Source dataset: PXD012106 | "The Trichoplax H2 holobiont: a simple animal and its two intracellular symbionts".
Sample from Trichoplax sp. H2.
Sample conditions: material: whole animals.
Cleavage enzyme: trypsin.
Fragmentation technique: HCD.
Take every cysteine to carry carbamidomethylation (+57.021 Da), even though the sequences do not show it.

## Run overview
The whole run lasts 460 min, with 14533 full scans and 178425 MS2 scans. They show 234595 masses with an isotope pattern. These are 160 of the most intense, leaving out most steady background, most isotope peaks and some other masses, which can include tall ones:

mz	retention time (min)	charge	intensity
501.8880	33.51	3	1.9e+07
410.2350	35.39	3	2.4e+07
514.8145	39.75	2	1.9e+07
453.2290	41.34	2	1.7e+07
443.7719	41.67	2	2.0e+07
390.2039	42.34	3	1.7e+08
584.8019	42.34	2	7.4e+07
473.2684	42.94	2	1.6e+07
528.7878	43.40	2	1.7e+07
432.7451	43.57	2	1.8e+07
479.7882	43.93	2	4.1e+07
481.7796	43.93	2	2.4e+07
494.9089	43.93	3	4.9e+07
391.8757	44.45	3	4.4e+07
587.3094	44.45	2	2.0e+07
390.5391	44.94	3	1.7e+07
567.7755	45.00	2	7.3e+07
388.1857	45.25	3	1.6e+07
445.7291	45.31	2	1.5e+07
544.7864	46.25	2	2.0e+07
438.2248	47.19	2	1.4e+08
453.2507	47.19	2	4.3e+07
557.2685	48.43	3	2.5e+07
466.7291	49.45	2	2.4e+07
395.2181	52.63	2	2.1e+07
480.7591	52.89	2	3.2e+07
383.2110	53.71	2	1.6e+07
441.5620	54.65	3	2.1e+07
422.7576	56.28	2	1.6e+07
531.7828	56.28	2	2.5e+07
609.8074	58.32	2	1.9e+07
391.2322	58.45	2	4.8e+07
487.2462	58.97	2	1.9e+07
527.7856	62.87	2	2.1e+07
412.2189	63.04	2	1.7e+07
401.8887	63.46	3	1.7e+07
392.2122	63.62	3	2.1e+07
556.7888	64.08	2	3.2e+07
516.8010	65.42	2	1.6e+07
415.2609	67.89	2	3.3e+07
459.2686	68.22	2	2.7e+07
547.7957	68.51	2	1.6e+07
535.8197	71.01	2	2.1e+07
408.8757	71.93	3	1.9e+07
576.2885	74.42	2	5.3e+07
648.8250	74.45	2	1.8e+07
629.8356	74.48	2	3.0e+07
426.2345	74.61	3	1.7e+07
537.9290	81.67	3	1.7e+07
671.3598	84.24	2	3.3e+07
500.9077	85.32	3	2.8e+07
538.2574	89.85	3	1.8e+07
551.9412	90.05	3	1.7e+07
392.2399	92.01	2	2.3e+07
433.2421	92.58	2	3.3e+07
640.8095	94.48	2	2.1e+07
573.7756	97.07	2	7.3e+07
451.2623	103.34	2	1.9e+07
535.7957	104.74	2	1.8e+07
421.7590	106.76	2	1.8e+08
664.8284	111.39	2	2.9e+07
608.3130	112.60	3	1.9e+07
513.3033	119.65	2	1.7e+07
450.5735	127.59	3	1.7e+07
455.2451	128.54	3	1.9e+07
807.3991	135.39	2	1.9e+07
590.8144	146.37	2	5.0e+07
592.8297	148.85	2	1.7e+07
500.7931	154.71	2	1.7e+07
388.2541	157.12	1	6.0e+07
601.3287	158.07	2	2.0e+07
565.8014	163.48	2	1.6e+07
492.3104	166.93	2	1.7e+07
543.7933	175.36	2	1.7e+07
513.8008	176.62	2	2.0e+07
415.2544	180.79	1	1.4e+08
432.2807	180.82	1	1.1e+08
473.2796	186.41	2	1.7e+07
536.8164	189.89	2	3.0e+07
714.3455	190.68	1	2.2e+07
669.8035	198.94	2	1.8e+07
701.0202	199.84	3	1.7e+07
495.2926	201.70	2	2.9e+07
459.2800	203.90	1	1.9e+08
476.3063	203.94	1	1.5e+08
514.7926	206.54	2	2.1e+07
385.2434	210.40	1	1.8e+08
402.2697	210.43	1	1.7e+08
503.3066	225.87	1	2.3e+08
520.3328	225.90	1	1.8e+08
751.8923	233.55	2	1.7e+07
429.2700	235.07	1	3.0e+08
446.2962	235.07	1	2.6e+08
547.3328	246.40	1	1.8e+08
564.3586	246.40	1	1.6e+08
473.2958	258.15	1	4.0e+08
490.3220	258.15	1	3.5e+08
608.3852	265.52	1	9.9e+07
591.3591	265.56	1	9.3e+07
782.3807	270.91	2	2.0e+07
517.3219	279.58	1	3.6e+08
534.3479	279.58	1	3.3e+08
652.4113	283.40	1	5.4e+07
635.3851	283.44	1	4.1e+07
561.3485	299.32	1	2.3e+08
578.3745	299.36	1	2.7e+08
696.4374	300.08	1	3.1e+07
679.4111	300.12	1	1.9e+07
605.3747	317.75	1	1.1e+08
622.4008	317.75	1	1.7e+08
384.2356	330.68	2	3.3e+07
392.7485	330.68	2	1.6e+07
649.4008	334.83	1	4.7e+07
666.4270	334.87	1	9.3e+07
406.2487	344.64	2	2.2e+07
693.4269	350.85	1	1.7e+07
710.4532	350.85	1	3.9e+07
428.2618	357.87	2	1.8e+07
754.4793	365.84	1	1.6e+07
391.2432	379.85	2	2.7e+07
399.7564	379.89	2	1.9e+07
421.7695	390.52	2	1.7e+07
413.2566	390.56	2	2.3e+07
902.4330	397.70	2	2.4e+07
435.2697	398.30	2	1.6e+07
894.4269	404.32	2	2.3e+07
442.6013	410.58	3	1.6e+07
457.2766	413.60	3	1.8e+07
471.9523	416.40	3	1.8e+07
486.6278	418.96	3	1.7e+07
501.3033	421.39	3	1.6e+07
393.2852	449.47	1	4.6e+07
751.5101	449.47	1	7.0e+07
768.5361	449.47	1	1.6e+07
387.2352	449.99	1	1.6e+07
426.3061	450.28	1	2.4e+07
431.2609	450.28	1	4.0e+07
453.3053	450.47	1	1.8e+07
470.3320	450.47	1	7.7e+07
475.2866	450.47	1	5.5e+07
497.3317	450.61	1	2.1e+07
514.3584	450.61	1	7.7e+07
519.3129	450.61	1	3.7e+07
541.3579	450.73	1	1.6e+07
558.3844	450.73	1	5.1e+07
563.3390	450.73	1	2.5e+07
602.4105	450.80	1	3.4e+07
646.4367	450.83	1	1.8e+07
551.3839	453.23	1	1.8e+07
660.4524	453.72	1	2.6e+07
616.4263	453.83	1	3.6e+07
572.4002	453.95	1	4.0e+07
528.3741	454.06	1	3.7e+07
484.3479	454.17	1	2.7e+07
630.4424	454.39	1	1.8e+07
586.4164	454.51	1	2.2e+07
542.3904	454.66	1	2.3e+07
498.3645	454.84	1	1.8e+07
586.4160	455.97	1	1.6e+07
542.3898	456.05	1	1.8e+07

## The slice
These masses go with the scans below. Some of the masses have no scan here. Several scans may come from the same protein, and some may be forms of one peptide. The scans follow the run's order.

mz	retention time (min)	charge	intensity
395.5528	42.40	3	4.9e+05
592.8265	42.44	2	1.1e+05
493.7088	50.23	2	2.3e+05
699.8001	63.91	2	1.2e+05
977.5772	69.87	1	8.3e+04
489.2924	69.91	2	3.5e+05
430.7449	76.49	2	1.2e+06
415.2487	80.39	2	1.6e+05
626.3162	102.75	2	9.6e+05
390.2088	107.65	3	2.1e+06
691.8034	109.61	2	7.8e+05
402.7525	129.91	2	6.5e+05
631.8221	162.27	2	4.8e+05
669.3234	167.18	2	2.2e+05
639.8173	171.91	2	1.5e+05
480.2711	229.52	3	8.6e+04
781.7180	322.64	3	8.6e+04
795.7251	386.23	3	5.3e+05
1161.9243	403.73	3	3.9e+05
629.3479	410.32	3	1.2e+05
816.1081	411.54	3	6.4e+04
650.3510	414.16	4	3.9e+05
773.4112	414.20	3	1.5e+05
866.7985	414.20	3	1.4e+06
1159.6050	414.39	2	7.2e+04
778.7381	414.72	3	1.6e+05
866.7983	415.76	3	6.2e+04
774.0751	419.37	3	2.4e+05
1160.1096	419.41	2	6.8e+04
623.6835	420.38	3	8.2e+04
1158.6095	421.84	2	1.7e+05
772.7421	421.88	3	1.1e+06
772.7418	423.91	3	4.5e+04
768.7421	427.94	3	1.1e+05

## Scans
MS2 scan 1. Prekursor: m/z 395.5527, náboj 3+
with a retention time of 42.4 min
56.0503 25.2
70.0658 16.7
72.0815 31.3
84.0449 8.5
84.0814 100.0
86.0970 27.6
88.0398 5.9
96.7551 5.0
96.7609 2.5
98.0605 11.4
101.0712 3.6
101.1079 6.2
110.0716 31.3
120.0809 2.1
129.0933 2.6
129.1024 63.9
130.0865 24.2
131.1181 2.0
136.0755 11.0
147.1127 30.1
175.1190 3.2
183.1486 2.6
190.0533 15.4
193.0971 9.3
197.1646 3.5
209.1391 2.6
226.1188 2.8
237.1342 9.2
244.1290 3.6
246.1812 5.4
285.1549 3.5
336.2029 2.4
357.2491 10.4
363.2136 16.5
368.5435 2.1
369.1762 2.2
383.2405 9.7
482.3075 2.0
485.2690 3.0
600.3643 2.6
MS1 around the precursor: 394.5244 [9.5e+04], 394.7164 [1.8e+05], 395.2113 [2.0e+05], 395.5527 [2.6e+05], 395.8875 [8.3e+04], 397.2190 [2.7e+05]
Peak labels:
immonium V	72.0815
immonium Q-NH3	84.0449
immonium K-NH3	84.0814
immonium L/I	86.0970
immonium D	88.0398
immonium Q	101.0712
a1	101.1079
immonium H	110.0716
y1-H2O	129.1024
y1-NH3	130.0865
y1	147.1127
y2	246.1812
internal VHV	336.2029
y3	383.2405
y4	482.3075
b4	485.2690
Sequence: KIQDM(+15.99)AVHVK
Estimated confidence: 99%
Close rivals: none found

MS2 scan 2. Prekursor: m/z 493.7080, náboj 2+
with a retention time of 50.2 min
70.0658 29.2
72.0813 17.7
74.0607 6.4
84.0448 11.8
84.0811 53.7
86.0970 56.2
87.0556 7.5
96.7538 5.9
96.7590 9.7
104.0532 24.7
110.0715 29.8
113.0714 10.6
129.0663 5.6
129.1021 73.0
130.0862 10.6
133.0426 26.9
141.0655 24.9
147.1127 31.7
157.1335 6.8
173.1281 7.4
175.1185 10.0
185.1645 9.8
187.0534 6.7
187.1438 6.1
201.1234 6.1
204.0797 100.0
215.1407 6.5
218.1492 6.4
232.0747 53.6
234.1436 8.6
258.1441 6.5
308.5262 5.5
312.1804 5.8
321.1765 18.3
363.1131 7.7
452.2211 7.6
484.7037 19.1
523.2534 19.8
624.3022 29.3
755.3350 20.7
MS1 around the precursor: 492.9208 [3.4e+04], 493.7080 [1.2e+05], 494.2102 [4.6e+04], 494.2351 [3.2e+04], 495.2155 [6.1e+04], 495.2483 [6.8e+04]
Peak labels:
immonium T	74.0607
immonium K-NH3	84.0811
immonium M	104.0532
y1-H2O	129.1021
y1-NH3	130.0862
a1	133.0426
y1	147.1127
a2	204.0797
b2	232.0747
y2	234.1436
y3	321.1765
b3	363.1131
y4	452.2211
precursor-H2O²⁺	484.7037
y5	523.2534
y6	624.3022
y7	755.3350
Sequence: CAMTAMSSK
Estimated confidence: 99%
Close rivals: none found

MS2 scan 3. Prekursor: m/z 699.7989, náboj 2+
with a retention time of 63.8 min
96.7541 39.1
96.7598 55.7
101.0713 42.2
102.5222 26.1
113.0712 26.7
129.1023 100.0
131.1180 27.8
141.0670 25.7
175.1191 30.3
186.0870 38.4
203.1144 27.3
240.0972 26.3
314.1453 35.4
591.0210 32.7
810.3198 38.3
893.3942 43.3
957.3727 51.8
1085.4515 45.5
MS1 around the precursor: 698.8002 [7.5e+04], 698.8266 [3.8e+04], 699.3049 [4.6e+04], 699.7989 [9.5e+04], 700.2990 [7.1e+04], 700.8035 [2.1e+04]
Peak labels:
immonium Q	101.0713
y1	175.1191
b3	186.0870
b4	314.1453
y6	810.3198
y7-CH4SO	893.3942
y8	1085.4515
Sequence: GGAQQFM(+15.99)EETER
Estimated confidence: 90%
Close rivals: none found

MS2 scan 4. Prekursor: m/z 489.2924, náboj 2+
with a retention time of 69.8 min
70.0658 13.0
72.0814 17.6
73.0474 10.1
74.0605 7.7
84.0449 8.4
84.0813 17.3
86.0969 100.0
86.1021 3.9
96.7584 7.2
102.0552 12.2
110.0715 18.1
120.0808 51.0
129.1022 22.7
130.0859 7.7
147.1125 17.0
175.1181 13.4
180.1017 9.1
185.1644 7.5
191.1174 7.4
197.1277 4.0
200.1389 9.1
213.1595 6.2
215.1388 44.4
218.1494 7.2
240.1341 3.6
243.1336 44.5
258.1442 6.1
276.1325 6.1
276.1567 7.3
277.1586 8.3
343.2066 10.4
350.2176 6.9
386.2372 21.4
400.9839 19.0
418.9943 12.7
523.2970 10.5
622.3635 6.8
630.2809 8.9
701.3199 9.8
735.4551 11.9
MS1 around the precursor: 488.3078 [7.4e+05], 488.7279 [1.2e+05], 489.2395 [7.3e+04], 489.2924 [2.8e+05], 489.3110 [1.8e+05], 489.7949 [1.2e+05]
Peak labels:
immonium P	70.0658
immonium V	72.0814
immonium E-H2O	84.0449
immonium K-NH3	84.0813
immonium L/I	86.0969
immonium E	102.0552
immonium H	110.0715
y1-H2O	129.1022
y1-NH3	130.0859
y1	147.1125
internal IV-CO	185.1644
y2-H2O	200.1389
internal IV	213.1595
a2	215.1388
y2	218.1494
internal PAA	240.1341
b2	243.1336
internal IVH	350.2176
y4	386.2372
y5	523.2970
y6	622.3635
y7	735.4551
Sequence: LEIVHPAAK
Estimated confidence: 99%
Close rivals: none found

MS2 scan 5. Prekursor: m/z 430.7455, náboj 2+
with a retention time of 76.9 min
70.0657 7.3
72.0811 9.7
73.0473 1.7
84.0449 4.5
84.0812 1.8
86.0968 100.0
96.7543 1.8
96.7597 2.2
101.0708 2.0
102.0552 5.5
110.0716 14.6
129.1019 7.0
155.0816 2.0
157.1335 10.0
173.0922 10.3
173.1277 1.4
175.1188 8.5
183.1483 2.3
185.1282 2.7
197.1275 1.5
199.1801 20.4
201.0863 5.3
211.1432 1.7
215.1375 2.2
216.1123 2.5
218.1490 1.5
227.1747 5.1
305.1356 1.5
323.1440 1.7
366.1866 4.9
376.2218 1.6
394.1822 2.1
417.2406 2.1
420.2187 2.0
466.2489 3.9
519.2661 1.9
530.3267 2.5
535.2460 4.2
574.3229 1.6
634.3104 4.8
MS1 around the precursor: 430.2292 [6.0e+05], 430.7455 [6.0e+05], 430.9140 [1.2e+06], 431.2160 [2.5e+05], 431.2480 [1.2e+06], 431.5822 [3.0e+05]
Peak labels:
immonium V	72.0811
immonium L/I	86.0968
y1	175.1188
a2	199.1801
b2	227.1747
y4	420.2187
y5	535.2460
y6	634.3104
Sequence: LIVDSTGR
Estimated confidence: 90%
Close rivals: none found

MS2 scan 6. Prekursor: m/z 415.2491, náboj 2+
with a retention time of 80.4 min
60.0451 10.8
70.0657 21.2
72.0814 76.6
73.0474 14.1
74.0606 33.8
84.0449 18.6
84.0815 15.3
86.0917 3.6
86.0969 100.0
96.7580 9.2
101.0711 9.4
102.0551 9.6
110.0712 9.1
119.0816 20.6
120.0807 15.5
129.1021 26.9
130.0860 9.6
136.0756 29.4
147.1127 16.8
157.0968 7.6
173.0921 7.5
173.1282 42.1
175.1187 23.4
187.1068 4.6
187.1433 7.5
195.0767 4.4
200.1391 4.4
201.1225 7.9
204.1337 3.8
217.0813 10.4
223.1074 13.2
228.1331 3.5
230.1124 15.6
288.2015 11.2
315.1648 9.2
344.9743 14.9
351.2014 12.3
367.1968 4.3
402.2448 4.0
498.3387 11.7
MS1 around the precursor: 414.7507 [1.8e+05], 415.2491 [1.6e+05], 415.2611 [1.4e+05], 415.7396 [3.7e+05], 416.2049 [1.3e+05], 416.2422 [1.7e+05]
Peak labels:
immonium K-NH3	84.0815
immonium L/I	86.0969
y1	175.1187
b2	200.1391
y2	288.2015
b3	315.1648
y3	402.2448
Sequence: AKDINIR
Estimated confidence: 40%
Close rivals: SLNINLR, 25%; something else, 35%
The fragments do not clearly separate these candidates.

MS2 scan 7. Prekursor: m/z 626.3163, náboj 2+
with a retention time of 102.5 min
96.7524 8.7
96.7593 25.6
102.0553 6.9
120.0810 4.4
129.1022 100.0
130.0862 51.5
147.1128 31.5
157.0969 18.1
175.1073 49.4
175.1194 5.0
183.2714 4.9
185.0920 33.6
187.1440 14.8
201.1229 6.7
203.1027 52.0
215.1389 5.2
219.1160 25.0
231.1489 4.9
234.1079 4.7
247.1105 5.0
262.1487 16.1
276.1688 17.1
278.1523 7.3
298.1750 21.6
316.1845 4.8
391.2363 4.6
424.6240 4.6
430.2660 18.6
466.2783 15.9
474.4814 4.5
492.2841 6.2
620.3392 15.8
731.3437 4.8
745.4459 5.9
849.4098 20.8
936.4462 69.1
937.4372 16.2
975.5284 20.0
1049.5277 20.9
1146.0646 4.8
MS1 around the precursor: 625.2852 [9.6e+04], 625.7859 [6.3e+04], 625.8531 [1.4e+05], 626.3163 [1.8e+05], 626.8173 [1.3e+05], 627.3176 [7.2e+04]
Peak labels:
y1-H2O	129.1022
y1-NH3	130.0862
y1	147.1128
a2	175.1073
b2-H2O	185.0920
internal TI-CO	187.1440
internal IS	201.1229
b2	203.1027
internal TI	215.1389
y2	278.1523
b3-H2O	298.1750
b3	316.1845
y3	391.2363
y4	492.2841
y6	620.3392
y8	849.4098
y9	936.4462
y10	1049.5277
Sequence: TTISNDGATIMK
Estimated confidence: 99%
Close rivals: none found

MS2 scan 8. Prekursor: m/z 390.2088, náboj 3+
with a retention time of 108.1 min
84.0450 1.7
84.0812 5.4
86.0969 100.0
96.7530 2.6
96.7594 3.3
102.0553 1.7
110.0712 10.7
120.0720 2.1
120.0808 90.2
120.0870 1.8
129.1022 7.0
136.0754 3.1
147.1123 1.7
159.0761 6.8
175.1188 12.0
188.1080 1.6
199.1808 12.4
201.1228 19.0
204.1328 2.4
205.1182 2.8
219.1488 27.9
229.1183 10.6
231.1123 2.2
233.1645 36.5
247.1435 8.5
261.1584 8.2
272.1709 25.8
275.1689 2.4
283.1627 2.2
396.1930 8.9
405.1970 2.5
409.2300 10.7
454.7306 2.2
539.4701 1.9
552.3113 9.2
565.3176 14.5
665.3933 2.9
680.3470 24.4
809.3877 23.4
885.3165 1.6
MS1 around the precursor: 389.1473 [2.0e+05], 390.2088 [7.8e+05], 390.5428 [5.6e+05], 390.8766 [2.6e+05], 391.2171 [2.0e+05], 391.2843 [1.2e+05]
Peak labels:
immonium E-H2O	84.0450
immonium L/I	86.0969
immonium E	102.0553
immonium H	110.0712
immonium F	120.0808
y1	175.1188
internal VE-CO	201.1228
y3²⁺	205.1182
internal FV-CO	219.1488
internal VE	229.1183
a2	233.1645
internal FV	247.1435
b2	261.1584
y2	272.1709
y5²⁺	283.1627
y7-H2O²⁺	396.1930
y7²⁺	405.1970
y3	409.2300
y8²⁺	454.7306
y5	565.3176
y6	680.3470
y7	809.3877
Sequence: LFVEDGVHPR
Estimated confidence: 99%
Close rivals: none found

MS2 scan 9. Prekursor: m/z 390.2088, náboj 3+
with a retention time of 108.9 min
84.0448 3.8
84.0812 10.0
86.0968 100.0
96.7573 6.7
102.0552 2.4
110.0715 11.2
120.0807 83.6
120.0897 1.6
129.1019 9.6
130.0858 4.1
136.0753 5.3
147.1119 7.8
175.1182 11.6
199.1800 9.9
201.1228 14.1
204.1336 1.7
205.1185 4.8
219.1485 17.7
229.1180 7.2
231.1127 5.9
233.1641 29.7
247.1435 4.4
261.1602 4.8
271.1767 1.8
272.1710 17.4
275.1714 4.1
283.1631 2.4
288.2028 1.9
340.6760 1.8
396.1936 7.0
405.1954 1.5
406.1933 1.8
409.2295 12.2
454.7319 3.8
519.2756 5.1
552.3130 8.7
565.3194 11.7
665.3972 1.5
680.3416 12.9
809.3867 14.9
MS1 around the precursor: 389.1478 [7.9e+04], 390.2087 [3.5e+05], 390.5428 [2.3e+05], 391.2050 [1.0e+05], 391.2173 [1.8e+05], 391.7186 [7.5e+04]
The same precursor as scan 8. Recurring here: that scan's y3, y3²⁺, y5, y5²⁺, y6, y7, y7²⁺ and y8²⁺.
Peak labels:
immonium E-H2O	84.0448
immonium L/I	86.0968
immonium E	102.0552
immonium H	110.0715
immonium F	120.0807
y1	175.1182
internal VE-CO	201.1228
y3²⁺	205.1185
internal FV-CO	219.1485
internal VE	229.1180
a2	233.1641
internal FV	247.1435
b2	261.1602
y2	272.1710
y5²⁺	283.1631
y6²⁺	340.6760
y7-H2O²⁺	396.1936
y7²⁺	405.1954
y3	409.2295
y8²⁺	454.7319
y5	565.3194
y6	680.3416
y7	809.3867
Sequence: LFVEDGVHPR
Estimated confidence: 99%
Close rivals: none found

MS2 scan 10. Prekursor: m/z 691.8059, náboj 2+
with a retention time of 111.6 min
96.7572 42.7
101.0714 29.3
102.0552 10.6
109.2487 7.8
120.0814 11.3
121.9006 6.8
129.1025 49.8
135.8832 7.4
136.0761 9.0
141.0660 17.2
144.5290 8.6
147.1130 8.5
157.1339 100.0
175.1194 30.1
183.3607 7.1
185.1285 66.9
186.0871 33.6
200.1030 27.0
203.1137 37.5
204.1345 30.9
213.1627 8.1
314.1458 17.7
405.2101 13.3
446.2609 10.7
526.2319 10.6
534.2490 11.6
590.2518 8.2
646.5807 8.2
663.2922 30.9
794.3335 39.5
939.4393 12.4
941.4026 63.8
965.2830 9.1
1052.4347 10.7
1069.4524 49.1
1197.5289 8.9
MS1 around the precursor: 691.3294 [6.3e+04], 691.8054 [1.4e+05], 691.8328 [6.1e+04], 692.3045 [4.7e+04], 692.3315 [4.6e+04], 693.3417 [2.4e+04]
Against scan 3, this peptide measures about 15.99 Da lighter. The peaks in common include that scan's b3, b4 and y1. Moved by the same mass: scan 3's y6 to 794.3335, y8 to 1069.4524.
Peak labels:
immonium Q	101.0714
immonium E	102.0552
immonium F	120.0814
y1	175.1194
b3	186.0871
b4	314.1458
y3	405.2101
y8-H2O²⁺	526.2319
y4	534.2490
y9-H2O²⁺	590.2518
y5	663.2922
y6	794.3335
y7	941.4026
y8-NH3	1052.4347
y8	1069.4524
y9	1197.5289
Sequence: GGAQQFMEETER
Estimated confidence: 99%
Close rivals: none found

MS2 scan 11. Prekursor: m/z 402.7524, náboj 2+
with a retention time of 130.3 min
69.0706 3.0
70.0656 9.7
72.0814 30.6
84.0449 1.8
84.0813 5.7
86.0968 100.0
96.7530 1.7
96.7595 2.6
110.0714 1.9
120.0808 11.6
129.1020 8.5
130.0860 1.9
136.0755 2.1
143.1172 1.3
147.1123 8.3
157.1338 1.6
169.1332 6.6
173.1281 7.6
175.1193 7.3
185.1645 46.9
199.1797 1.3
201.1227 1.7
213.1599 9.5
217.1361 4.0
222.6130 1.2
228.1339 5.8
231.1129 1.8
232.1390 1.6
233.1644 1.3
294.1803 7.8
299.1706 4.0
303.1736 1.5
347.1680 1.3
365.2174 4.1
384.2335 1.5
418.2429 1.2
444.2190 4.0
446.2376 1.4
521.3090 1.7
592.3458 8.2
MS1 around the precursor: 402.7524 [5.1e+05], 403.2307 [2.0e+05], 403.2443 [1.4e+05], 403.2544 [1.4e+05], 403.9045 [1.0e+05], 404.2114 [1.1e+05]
Peak labels:
immonium V	72.0814
immonium K-NH3	84.0813
immonium L/I	86.0968
immonium F	120.0808
y1-H2O	129.1020
y1-NH3	130.0860
y1	147.1123
a2	185.1645
b2	213.1599
internal VAG	228.1339
y2	294.1803
internal AGVA	299.1706
y3	365.2174
y5	521.3090
y6	592.3458
Sequence: LVAGVAFK
Estimated confidence: 98%
Close rivals: none found

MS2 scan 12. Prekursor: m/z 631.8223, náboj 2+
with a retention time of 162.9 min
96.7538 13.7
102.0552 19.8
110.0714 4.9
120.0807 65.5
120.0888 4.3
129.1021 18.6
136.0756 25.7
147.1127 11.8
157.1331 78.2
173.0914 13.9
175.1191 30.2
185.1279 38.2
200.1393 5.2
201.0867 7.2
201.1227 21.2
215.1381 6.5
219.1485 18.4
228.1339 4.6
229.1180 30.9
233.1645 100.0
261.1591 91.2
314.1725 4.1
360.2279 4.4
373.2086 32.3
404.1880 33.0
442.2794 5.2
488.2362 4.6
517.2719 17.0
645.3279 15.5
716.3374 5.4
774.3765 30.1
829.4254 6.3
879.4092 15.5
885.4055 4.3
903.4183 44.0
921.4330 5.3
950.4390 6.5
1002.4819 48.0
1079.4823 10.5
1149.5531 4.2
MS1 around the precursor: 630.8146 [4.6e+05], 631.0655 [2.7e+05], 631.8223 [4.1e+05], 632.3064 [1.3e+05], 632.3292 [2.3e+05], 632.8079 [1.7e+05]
Peak labels:
immonium E	102.0552
immonium F	120.0807
y1	175.1191
internal VE-CO	201.1227
internal IGG	228.1339
internal VE	229.1180
a2	233.1645
b2	261.1591
b3	360.2279
y4	404.1880
y5	517.2719
y6	645.3279
y7	774.3765
y8-H2O	885.4055
y8	903.4183
y9	1002.4819
y10	1149.5531
Sequence: LFVEEQIGGDR
Estimated confidence: 99%
Close rivals: none found

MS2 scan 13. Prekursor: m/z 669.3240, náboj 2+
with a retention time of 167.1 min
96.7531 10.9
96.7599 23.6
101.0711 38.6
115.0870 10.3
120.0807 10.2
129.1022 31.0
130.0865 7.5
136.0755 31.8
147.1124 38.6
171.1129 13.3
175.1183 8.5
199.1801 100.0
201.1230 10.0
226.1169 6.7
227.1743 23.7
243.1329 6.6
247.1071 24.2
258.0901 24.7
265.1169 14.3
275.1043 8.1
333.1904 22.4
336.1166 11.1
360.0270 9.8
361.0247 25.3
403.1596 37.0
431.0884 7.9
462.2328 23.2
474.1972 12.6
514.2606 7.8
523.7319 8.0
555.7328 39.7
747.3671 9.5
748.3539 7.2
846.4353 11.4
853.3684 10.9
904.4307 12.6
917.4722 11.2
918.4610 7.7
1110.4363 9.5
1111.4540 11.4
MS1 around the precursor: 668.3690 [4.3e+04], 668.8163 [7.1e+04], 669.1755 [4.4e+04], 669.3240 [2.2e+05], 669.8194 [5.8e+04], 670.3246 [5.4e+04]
Peak labels:
immonium Q	101.0711
y1-H2O	129.1022
y1-NH3	130.0865
immonium Y	136.0755
y1	147.1124
a2	265.1169
b2-H2O	275.1043
y2	333.1904
b3-H2O	403.1596
y3	462.2328
b4-H2O	474.1972
y9-H2O²⁺	514.2606
y6	747.3671
y7	846.4353
y8	917.4722
Sequence: EYQAVVDAEWK
Estimated confidence: 99%
Close rivals: none found

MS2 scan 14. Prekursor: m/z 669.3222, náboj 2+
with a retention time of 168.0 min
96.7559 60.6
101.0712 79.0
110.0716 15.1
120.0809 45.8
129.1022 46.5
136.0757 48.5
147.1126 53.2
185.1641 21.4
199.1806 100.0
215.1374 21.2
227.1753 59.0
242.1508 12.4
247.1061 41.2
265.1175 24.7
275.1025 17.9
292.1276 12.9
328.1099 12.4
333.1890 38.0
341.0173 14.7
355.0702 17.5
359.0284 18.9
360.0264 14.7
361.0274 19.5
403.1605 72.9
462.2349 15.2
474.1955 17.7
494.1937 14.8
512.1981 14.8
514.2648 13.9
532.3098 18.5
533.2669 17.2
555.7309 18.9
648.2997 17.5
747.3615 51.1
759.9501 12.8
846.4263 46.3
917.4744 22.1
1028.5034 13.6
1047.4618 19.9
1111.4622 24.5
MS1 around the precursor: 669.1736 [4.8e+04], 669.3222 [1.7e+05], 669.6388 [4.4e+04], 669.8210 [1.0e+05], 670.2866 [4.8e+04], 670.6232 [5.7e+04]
The same precursor as scan 13. Shared peaks include scan 13's y1, y2, y3, y6, y7 and y8.
Peak labels:
immonium Q	101.0712
y1-H2O	129.1022
immonium Y	136.0757
y1	147.1126
a2	265.1175
b2-H2O	275.1025
y2	333.1890
b3-H2O	403.1605
y3	462.2349
b4-H2O	474.1955
y9-H2O²⁺	514.2648
y4	533.2669
y5	648.2997
y6	747.3615
y7	846.4263
y8	917.4744
y9-NH3	1028.5034
Sequence: EYQAVVDAEWK
Estimated confidence: 99%
Close rivals: none found

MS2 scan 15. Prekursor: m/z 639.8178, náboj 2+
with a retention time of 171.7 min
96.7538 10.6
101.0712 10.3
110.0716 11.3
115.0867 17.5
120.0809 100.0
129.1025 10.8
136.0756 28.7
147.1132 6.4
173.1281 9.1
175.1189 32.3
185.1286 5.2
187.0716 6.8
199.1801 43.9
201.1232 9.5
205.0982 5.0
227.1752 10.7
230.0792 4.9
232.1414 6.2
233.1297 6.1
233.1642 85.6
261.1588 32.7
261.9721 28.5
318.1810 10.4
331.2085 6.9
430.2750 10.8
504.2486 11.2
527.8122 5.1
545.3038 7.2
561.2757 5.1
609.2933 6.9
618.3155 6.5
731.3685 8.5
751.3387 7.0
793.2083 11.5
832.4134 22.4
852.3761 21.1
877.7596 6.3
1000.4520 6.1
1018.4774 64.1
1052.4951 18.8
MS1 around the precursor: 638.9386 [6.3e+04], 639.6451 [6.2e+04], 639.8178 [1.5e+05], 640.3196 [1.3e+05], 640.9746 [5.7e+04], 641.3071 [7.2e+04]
Peak labels:
immonium F	120.0809
y1	175.1189
internal GE	187.0716
internal FG	205.0982
y2	232.1414
a2	233.1642
b2	261.1588
b3	318.1810
y3	331.2085
y4	430.2750
y5	545.3038
y7	731.3685
y8	832.4134
y10	1018.4774
Sequence: LFGETDADVVGR
Estimated confidence: 99%
Close rivals: none found

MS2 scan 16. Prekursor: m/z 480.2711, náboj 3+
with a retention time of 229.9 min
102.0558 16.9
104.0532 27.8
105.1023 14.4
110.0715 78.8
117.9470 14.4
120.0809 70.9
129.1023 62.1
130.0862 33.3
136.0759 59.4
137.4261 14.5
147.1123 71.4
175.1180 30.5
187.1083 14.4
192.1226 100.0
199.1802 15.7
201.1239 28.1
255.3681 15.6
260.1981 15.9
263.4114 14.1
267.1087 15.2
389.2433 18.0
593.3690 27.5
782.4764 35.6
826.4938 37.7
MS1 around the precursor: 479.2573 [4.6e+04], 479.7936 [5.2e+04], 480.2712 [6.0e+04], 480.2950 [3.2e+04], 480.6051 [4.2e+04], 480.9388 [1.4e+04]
Peak labels: -
Sequence: no confident match

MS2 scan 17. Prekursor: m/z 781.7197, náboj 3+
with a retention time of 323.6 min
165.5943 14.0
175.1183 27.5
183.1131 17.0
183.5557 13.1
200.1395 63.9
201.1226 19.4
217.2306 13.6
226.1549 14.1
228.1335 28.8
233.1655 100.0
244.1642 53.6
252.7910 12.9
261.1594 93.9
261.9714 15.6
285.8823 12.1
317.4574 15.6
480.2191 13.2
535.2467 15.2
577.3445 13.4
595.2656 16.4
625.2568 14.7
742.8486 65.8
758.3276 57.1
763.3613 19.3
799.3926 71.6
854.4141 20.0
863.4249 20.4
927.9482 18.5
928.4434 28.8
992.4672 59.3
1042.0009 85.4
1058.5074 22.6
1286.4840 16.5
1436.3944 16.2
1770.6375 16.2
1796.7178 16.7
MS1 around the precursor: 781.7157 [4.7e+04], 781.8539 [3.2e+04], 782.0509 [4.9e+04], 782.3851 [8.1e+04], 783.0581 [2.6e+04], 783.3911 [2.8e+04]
Peak labels:
internal NI-CO	200.1395
y2-H2O	226.1549
internal NI	228.1335
a2	233.1655
y2	244.1642
b2	261.1594
y13²⁺	742.8486
y14²⁺	799.3926
y15-H2O²⁺	854.4141
y15²⁺	863.4249
y16²⁺	927.9482
y16²⁺ M+1	928.4434
y17²⁺	992.4672
y18²⁺	1042.0009
Sequence: LFVEEQIGGDRYNIFTGCPK
Estimated confidence: 90%
Close rivals: none found

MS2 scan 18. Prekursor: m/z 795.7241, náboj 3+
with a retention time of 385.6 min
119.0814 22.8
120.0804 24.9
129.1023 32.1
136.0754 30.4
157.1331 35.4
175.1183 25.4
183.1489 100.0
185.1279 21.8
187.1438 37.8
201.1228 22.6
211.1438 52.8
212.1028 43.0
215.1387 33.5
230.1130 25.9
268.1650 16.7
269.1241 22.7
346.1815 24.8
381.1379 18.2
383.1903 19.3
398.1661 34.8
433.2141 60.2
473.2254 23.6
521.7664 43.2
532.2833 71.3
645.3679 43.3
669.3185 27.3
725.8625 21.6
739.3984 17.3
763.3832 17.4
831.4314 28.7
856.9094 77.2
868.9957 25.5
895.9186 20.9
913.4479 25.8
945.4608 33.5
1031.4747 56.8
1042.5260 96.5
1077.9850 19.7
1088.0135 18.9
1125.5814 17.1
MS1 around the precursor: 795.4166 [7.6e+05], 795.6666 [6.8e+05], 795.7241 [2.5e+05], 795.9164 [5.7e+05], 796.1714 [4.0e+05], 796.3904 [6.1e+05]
Peak labels:
immonium F	120.0804
immonium Y	136.0754
y1	175.1183
a2	183.1489
b2	211.1438
internal PIG	268.1650
internal PIGD	383.1903
internal RDIF	532.2833
y15²⁺	895.9186
y16²⁺	945.4608
y18²⁺	1031.4747
y19²⁺	1088.0135
Sequence: LPIGDVATQYFADRDIFCAGR
Estimated confidence: 90%
Close rivals: none found

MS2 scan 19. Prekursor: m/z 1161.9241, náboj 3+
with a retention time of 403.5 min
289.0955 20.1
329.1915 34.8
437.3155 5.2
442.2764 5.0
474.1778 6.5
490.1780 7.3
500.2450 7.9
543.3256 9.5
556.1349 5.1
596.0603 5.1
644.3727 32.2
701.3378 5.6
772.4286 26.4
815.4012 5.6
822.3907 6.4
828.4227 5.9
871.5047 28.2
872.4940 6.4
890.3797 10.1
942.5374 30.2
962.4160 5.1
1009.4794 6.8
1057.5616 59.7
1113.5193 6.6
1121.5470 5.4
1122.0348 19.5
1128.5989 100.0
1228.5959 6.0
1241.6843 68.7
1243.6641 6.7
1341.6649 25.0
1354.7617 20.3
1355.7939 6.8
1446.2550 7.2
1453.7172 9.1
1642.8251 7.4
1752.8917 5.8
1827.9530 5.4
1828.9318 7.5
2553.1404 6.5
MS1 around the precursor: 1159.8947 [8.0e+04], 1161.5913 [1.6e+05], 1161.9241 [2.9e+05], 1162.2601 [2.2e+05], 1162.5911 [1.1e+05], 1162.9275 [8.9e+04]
Peak labels:
internal CQ	289.0955
y3	329.1915
y4	442.2764
internal NACQ	474.1778
b5	490.1780
y5	543.3256
y6	644.3727
y7	772.4286
b16²⁺	828.4227
y8	871.5047
b9	890.3797
y9	942.5374
y10	1057.5616
b21²⁺	1121.5470
y11	1128.5989
b12	1228.5959
y12	1241.6843
b13	1341.6649
y13	1354.7617
y17	1827.9530
Sequence: DGTDTSQGKPQLISNINACQLIADAVQTTLGPR selected as M+1
Estimated confidence: 90%
Close rivals: DGTDTSQGKPQLISNIN(+0.98)ACQLIADAVQTTLGPR, 5%
The extra dalton could be deamidation or an isotope peak.

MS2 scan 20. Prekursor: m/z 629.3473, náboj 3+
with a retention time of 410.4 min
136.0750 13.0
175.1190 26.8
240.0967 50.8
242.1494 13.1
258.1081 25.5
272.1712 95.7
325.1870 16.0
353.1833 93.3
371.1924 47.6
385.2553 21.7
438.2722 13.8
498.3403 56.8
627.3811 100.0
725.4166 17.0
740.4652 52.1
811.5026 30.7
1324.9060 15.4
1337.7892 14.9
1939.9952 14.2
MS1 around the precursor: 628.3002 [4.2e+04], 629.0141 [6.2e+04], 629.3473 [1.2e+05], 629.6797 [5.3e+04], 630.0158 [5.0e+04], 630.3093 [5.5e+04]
Peak labels:
y1	175.1190
b2-H2O	240.0967
internal QL	242.1494
b2	258.1081
y2	272.1712
b3-H2O	353.1833
b3	371.1924
y3	385.2553
y4	498.3403
y5	627.3811
b7	725.4166
y6	740.4652
y7	811.5026
Sequence: EQLIIGAMAM(+15.99)ALEIIPR selected as M+1
Estimated confidence: 65%
Close rivals: EQLIIGAM(+15.99)AMALEIIPR selected as M+1, 30%
The site of the modification is ambiguous.

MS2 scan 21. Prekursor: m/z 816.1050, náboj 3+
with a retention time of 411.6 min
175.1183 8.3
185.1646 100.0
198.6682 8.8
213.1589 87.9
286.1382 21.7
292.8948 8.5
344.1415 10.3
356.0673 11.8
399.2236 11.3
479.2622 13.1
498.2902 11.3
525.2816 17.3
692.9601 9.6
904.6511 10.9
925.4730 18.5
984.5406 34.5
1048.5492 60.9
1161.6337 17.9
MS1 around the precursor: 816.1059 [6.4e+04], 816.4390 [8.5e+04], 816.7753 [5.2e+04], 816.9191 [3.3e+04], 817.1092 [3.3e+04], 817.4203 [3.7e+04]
Peak labels:
a2	185.1646
b2	213.1589
internal VDA	286.1382
internal LDD	344.1415
y4	479.2622
b5	498.2902
y16²⁺	925.4730
y9	1048.5492
y10	1161.6337
Sequence: IVVDAVTMLDDLLPLDMIGM(+15.99)KK
Estimated confidence: 85%
Close rivals: IVVDAVTMLDDLLPLDM(+15.99)IGMKK, 5%
The site of the modification is ambiguous.

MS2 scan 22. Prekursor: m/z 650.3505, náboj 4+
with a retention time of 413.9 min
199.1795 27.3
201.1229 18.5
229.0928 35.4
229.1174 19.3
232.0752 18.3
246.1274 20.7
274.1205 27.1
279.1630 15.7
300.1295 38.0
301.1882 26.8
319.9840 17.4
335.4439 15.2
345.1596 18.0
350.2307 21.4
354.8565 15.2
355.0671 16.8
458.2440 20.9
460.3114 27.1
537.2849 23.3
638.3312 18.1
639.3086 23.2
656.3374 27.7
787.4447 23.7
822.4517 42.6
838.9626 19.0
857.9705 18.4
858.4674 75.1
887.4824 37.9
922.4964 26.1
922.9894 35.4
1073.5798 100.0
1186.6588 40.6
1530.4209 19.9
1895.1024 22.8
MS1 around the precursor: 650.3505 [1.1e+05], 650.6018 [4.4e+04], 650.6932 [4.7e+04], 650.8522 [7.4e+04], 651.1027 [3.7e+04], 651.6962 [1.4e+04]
Peak labels:
internal LS	201.1229
b2	229.0928
internal VE	229.1174
internal AC	232.0752
internal CL-CO	246.1274
internal CL	274.1205
b3	300.1295
y3	301.1882
internal ACL	345.1596
internal ACLI	458.2440
b7-H2O	638.3312
b7-NH3	639.3086
b7	656.3374
y15²⁺	822.4517
y16²⁺	857.9705
y8	887.4824
y17²⁺	922.4964
y10	1073.5798
y11	1186.6588
Sequence: NNAITAAVEAACLILSVDETIKGPK
Estimated confidence: 90%
Close rivals: none found

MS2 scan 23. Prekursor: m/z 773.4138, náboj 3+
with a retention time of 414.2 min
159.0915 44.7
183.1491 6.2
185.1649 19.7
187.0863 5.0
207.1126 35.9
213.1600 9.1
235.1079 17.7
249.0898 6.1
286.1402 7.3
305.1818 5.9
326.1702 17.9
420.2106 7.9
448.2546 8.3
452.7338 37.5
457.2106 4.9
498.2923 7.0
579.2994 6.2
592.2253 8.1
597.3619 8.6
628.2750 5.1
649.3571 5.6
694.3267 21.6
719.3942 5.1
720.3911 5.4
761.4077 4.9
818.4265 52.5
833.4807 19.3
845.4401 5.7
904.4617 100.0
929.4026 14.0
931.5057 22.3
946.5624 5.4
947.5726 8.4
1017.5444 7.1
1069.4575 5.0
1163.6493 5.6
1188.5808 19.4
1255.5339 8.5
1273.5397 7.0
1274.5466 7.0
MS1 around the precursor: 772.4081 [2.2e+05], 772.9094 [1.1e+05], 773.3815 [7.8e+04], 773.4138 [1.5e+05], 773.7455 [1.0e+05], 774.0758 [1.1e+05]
Peak labels:
a2	185.1649
b2	213.1600
internal TM(+15.99)	249.0898
internal VDA	286.1402
internal PLD	326.1702
y4	448.2546
y8²⁺	452.7338
internal PLDM	457.2106
b5	498.2923
y5	579.2994
b6	597.3619
y6	694.3267
b8	845.4401
y8	904.4617
y9	1017.5444
b11	1188.5808
Sequence: IVVDAVTM(+15.99)LDDLLPLDMIGMK
Estimated confidence: 90%
Close rivals: none found

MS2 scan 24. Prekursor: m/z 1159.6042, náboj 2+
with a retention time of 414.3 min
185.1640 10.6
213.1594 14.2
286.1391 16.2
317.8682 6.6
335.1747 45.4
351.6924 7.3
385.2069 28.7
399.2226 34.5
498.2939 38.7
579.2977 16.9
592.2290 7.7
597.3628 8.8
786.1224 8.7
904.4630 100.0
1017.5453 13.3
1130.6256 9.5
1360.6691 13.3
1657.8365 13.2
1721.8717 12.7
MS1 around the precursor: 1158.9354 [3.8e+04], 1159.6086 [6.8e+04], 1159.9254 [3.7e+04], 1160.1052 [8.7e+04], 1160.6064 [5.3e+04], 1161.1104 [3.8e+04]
The same neutral mass as scan 23, at another charge and at about the same time. Recurring here: that scan's b2, b5, b6, y5, y8 and y9.
Peak labels:
a2	185.1640
b2	213.1594
internal VDA	286.1391
y3	335.1747
internal VVDA	385.2069
b5	498.2939
y5	579.2977
b6	597.3628
y8	904.4630
y9	1017.5453
y10	1130.6256
y12	1360.6691
y15	1721.8717
Sequence: IVVDAVTM(+15.99)LDDLLPLDMIGMK
Estimated confidence: 90%
Close rivals: none found

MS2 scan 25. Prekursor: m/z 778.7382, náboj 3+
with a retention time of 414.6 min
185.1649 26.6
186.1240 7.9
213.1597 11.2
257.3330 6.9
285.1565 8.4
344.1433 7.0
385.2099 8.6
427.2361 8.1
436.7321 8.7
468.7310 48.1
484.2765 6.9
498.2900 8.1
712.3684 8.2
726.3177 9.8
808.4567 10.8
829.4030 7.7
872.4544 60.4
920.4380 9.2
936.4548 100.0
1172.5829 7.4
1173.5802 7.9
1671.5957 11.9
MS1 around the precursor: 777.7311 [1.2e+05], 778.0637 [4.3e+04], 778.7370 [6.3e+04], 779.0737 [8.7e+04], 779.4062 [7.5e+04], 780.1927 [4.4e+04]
Compared with scan 21, this peptide measures about 112.10 Da lighter. The peaks in common include scan 21's b2 and b5. Shifted by that mass: that scan's y9 to 936.4548 (y8 here).
Peak labels:
a2	185.1649
b2	213.1597
internal LDD	344.1433
internal VVDA	385.2099
y8-CH4SO²⁺	436.7321
y8²⁺	468.7310
b5	498.2900
y6	726.3177
y8-CH4SO	872.4544
y8	936.4548
b11	1172.5829
b11 M+1	1173.5802
Sequence: IVVDAVTMLDDLLPLDM(+15.99)IGM(+15.99)K
Estimated confidence: 90%
Close rivals: none found

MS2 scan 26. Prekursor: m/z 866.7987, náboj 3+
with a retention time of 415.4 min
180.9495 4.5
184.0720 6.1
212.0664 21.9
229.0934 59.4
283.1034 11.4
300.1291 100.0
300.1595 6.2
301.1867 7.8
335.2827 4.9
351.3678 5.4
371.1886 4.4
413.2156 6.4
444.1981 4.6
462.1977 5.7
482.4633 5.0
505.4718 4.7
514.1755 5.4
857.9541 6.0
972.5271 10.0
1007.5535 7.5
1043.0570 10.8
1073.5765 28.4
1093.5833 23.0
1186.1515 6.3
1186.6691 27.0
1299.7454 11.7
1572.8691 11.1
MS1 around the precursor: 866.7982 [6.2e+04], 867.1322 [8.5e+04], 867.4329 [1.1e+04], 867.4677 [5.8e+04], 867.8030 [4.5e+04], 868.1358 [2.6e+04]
The same neutral mass as scan 22, at another charge. The peaks in common include that scan's b2, b3, y3, y10 and y11.
Peak labels:
b2-NH3	212.0664
b2	229.0934
b3-NH3	283.1034
b3	300.1291
y3	301.1867
b4	413.2156
y19²⁺	1007.5535
y20²⁺	1043.0570
y10	1073.5765
y21²⁺	1093.5833
y11	1186.6691
y12	1299.7454
y14	1572.8691
Sequence: NNAITAAVEAACLILSVDETIKGPK
Estimated confidence: 90%
Close rivals: none found

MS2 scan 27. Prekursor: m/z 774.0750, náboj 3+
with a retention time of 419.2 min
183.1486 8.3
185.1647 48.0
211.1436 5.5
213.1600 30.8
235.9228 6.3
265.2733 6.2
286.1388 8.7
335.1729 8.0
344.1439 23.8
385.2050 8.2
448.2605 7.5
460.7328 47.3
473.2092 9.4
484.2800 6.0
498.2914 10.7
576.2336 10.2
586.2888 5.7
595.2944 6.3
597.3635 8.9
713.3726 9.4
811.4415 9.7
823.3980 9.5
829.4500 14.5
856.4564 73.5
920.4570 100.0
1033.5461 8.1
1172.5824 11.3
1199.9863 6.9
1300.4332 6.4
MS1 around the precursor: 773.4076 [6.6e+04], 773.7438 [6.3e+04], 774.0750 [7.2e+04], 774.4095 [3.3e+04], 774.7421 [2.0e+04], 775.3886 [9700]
Peak labels:
internal LP-CO	183.1486
a2	185.1647
internal LP	211.1436
b2	213.1600
internal VDA	286.1388
y3	335.1729
internal LDD	344.1439
internal VVDA	385.2050
y4	448.2605
y8²⁺	460.7328
internal PLDM(+15.99)	473.2092
b5	498.2914
internal PLDM(+15.99)I	586.2888
y5	595.2944
b6	597.3635
b8-H2O	811.4415
y7	823.3980
b8	829.4500
y8-CH4SO	856.4564
y8	920.4570
y9	1033.5461
b11	1172.5824
Sequence: IVVDAVTMLDDLLPLDM(+15.99)IGMK selected as M+2
Estimated confidence: 98%
Close rivals: none found

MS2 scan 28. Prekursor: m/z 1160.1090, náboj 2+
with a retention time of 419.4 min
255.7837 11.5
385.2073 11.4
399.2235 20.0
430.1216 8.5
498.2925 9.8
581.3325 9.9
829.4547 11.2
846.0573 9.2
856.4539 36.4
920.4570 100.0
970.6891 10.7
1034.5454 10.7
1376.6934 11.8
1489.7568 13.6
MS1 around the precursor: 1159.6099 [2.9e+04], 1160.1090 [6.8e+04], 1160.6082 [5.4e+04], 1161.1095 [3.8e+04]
Peak labels:
internal VVDA	385.2073
b5	498.2925
b8	829.4547
y8	920.4570
y12	1376.6934
y13	1489.7568
Sequence: IVVDAVTMLDDLLPLDM(+15.99)IGMK selected as M+1
Estimated confidence: 35%
Close rivals: IVVDAVTMLDDLLPLDMIGM(+15.99)K selected as M+1, 25%; something else, 40%
The site of the modification is ambiguous.

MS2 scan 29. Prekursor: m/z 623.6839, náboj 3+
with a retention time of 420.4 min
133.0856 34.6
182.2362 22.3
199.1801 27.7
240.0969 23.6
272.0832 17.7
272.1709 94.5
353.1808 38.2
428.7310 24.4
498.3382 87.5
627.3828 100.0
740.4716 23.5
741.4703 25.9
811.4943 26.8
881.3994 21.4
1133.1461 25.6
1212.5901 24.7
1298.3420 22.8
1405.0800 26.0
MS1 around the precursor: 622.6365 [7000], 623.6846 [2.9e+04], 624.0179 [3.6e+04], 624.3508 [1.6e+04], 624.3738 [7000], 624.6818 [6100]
Peak labels:
b2-H2O	240.0969
y2	272.1709
b3-H2O	353.1808
y4	498.3382
y5	627.3828
y6	740.4716
y7	811.4943
Sequence: EQLIIGAMAMALEIIPR
Estimated confidence: 90%
Close rivals: none found

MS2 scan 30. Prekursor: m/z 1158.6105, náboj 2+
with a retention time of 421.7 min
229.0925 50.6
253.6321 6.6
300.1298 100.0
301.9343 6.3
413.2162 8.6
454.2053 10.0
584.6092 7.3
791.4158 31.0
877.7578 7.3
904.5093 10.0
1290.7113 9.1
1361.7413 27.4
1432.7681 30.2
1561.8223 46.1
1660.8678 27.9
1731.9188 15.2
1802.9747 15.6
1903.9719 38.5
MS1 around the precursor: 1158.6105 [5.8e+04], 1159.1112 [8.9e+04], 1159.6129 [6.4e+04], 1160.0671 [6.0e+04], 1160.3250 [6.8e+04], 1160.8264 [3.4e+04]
Compared with scan 22, this peptide measures about 282.17 Da lighter. The peaks in common include that scan's b2 and b3. Shifted by that mass: that scan's y10 to 791.4158 (y7 here), y11 to 904.5093 (y8 here).
Peak labels:
b2	229.0925
b3	300.1298
b4	413.2162
y7	791.4158
y8	904.5093
y11	1290.7113
y12	1361.7413
y13	1432.7681
y14	1561.8223
y15	1660.8678
y16	1731.9188
y17	1802.9747
y18	1903.9719
Sequence: NNAITAAVEAACLILSVDETIK
Estimated confidence: 99%
Close rivals: none found

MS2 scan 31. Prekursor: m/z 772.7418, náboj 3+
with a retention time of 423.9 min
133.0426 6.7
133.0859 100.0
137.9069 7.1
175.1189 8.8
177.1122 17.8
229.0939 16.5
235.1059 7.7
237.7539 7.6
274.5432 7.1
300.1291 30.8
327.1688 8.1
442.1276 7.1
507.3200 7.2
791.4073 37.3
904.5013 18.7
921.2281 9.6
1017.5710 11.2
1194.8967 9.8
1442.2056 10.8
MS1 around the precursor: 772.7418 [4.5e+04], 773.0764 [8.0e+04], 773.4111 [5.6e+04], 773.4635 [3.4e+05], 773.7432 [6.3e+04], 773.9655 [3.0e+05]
The same neutral mass as scan 30, at another charge, but 2 min later. Shared peaks include scan 30's b2, b3, y7 and y8.
Peak labels:
immonium C(cam)	133.0426
b2	229.0939
b3	300.1291
y7	791.4073
y8	904.5013
y9	1017.5710
Sequence: NNAITAAVEAACLILSVDETIK
Estimated confidence: 60%
Close rivals: something else, 40%

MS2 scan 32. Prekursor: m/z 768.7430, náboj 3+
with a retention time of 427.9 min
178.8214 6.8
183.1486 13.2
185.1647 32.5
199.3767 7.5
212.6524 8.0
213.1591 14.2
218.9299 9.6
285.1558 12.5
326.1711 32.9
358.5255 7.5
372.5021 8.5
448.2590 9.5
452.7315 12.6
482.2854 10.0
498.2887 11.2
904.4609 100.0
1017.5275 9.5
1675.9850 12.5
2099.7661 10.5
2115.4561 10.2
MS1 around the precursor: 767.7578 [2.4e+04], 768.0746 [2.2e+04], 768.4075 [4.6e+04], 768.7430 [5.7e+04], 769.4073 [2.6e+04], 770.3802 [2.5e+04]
Peak labels:
a2	185.1647
b2	213.1591
internal PLD	326.1711
y4	448.2590
y8²⁺	452.7315
b5	498.2887
y8	904.4609
y9	1017.5275
Sequence: IVVDAVTMLDDLLPLDMIGMK selected as M+2
Estimated confidence: 90%
Close rivals: none found

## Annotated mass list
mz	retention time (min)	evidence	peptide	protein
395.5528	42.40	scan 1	KIQDM(+15.99)AVHVK	T-complex protein 1 subunit eta (B3SBX6)
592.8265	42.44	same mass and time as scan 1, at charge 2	KIQDM(+15.99)AVHVK	T-complex protein 1 subunit eta (B3SBX6)
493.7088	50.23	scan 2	CAMTAMSSK	T-complex protein 1 subunit eta (B3SBX6)
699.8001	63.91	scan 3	GGAQQFM(+15.99)EETER	T-complex protein 1 subunit eta (B3SBX6)
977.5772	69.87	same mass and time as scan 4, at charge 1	LEIVHPAAK	T-complex protein 1 subunit eta (B3SBX6)
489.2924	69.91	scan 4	LEIVHPAAK	T-complex protein 1 subunit eta (B3SBX6)
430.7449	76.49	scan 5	LIVDSTGR	T-complex protein 1 subunit eta (B3SBX6)
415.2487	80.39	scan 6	AKDINIR (only a guess)	-
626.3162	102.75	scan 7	TTISNDGATIMK	T-complex protein 1 subunit eta (B3SBX6)
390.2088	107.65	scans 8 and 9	LFVEDGVHPR	T-complex protein 1 subunit eta (B3SBX6)
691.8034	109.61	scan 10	GGAQQFMEETER	T-complex protein 1 subunit eta (B3SBX6)
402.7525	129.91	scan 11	LVAGVAFK	T-complex protein 1 subunit eta (B3SBX6)
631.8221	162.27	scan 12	LFVEEQIGGDR	T-complex protein 1 subunit eta (B3SBX6)
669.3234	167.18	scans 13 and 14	EYQAVVDAEWK	T-complex protein 1 subunit eta (B3SBX6)
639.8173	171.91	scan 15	LFGETDADVVGR	Pre-mRNA-splicing factor 18 (B3RUV7)
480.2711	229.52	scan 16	unassigned	-
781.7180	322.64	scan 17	LFVEEQIGGDRYNIFTGCPK	T-complex protein 1 subunit eta (B3SBX6)
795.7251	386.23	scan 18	LPIGDVATQYFADRDIFCAGR	T-complex protein 1 subunit eta (B3SBX6)
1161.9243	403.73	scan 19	DGTDTSQGKPQLISNINACQLIADAVQTTLGPR selected as M+1	T-complex protein 1 subunit eta (B3SBX6)
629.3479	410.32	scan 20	EQLIIGAMAM(+15.99)ALEIIPR selected as M+1 (site uncertain)	T-complex protein 1 subunit eta (B3SBX6)
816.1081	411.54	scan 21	IVVDAVTMLDDLLPLDMIGM(+15.99)KK (site uncertain)	T-complex protein 1 subunit eta (B3SBX6)
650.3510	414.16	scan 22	NNAITAAVEAACLILSVDETIKGPK	T-complex protein 1 subunit eta (B3SBX6)
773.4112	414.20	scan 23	IVVDAVTM(+15.99)LDDLLPLDMIGMK	T-complex protein 1 subunit eta (B3SBX6)
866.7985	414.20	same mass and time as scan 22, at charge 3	NNAITAAVEAACLILSVDETIKGPK	T-complex protein 1 subunit eta (B3SBX6)
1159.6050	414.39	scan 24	IVVDAVTM(+15.99)LDDLLPLDMIGMK	T-complex protein 1 subunit eta (B3SBX6)
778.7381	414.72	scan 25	IVVDAVTMLDDLLPLDM(+15.99)IGM(+15.99)K	T-complex protein 1 subunit eta (B3SBX6)
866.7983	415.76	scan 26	NNAITAAVEAACLILSVDETIKGPK	T-complex protein 1 subunit eta (B3SBX6)
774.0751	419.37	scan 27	IVVDAVTMLDDLLPLDM(+15.99)IGMK selected as M+2	T-complex protein 1 subunit eta (B3SBX6)
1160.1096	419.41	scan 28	IVVDAVTMLDDLLPLDM(+15.99)IGMK selected as M+1 (only a guess)	T-complex protein 1 subunit eta (B3SBX6), if the peptide is right
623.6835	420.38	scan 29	EQLIIGAMAMALEIIPR	T-complex protein 1 subunit eta (B3SBX6)
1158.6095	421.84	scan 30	NNAITAAVEAACLILSVDETIK	T-complex protein 1 subunit eta (B3SBX6)
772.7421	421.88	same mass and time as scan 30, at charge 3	NNAITAAVEAACLILSVDETIK	T-complex protein 1 subunit eta (B3SBX6)
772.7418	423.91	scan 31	NNAITAAVEAACLILSVDETIK (uncertain)	T-complex protein 1 subunit eta (B3SBX6), if the peptide is right
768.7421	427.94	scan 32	IVVDAVTMLDDLLPLDMIGMK selected as M+2	T-complex protein 1 subunit eta (B3SBX6)

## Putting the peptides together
- Scans 1, 2, 3, 4, 5, 7, 8, 9, 10, 11, 12, 13, 14, 17, 18, 19, 20, 21, 22, 23, 24, 25, 26, 27, 29, 30 and 32: 18 peptides of T-complex protein 1 subunit eta (TRIADDRAFT_51102, B3SBX6, Trichoplax adhaerens). These scans cover residues 15-47, 52-71, 73-81, 114-123, 139-148, 162-170, 182-203, 214-221, 266-276, 297-317, 351-370, 380-391, 435-451 and 504-528 of its 555 residues. Scans 28 and 31 may belong here too.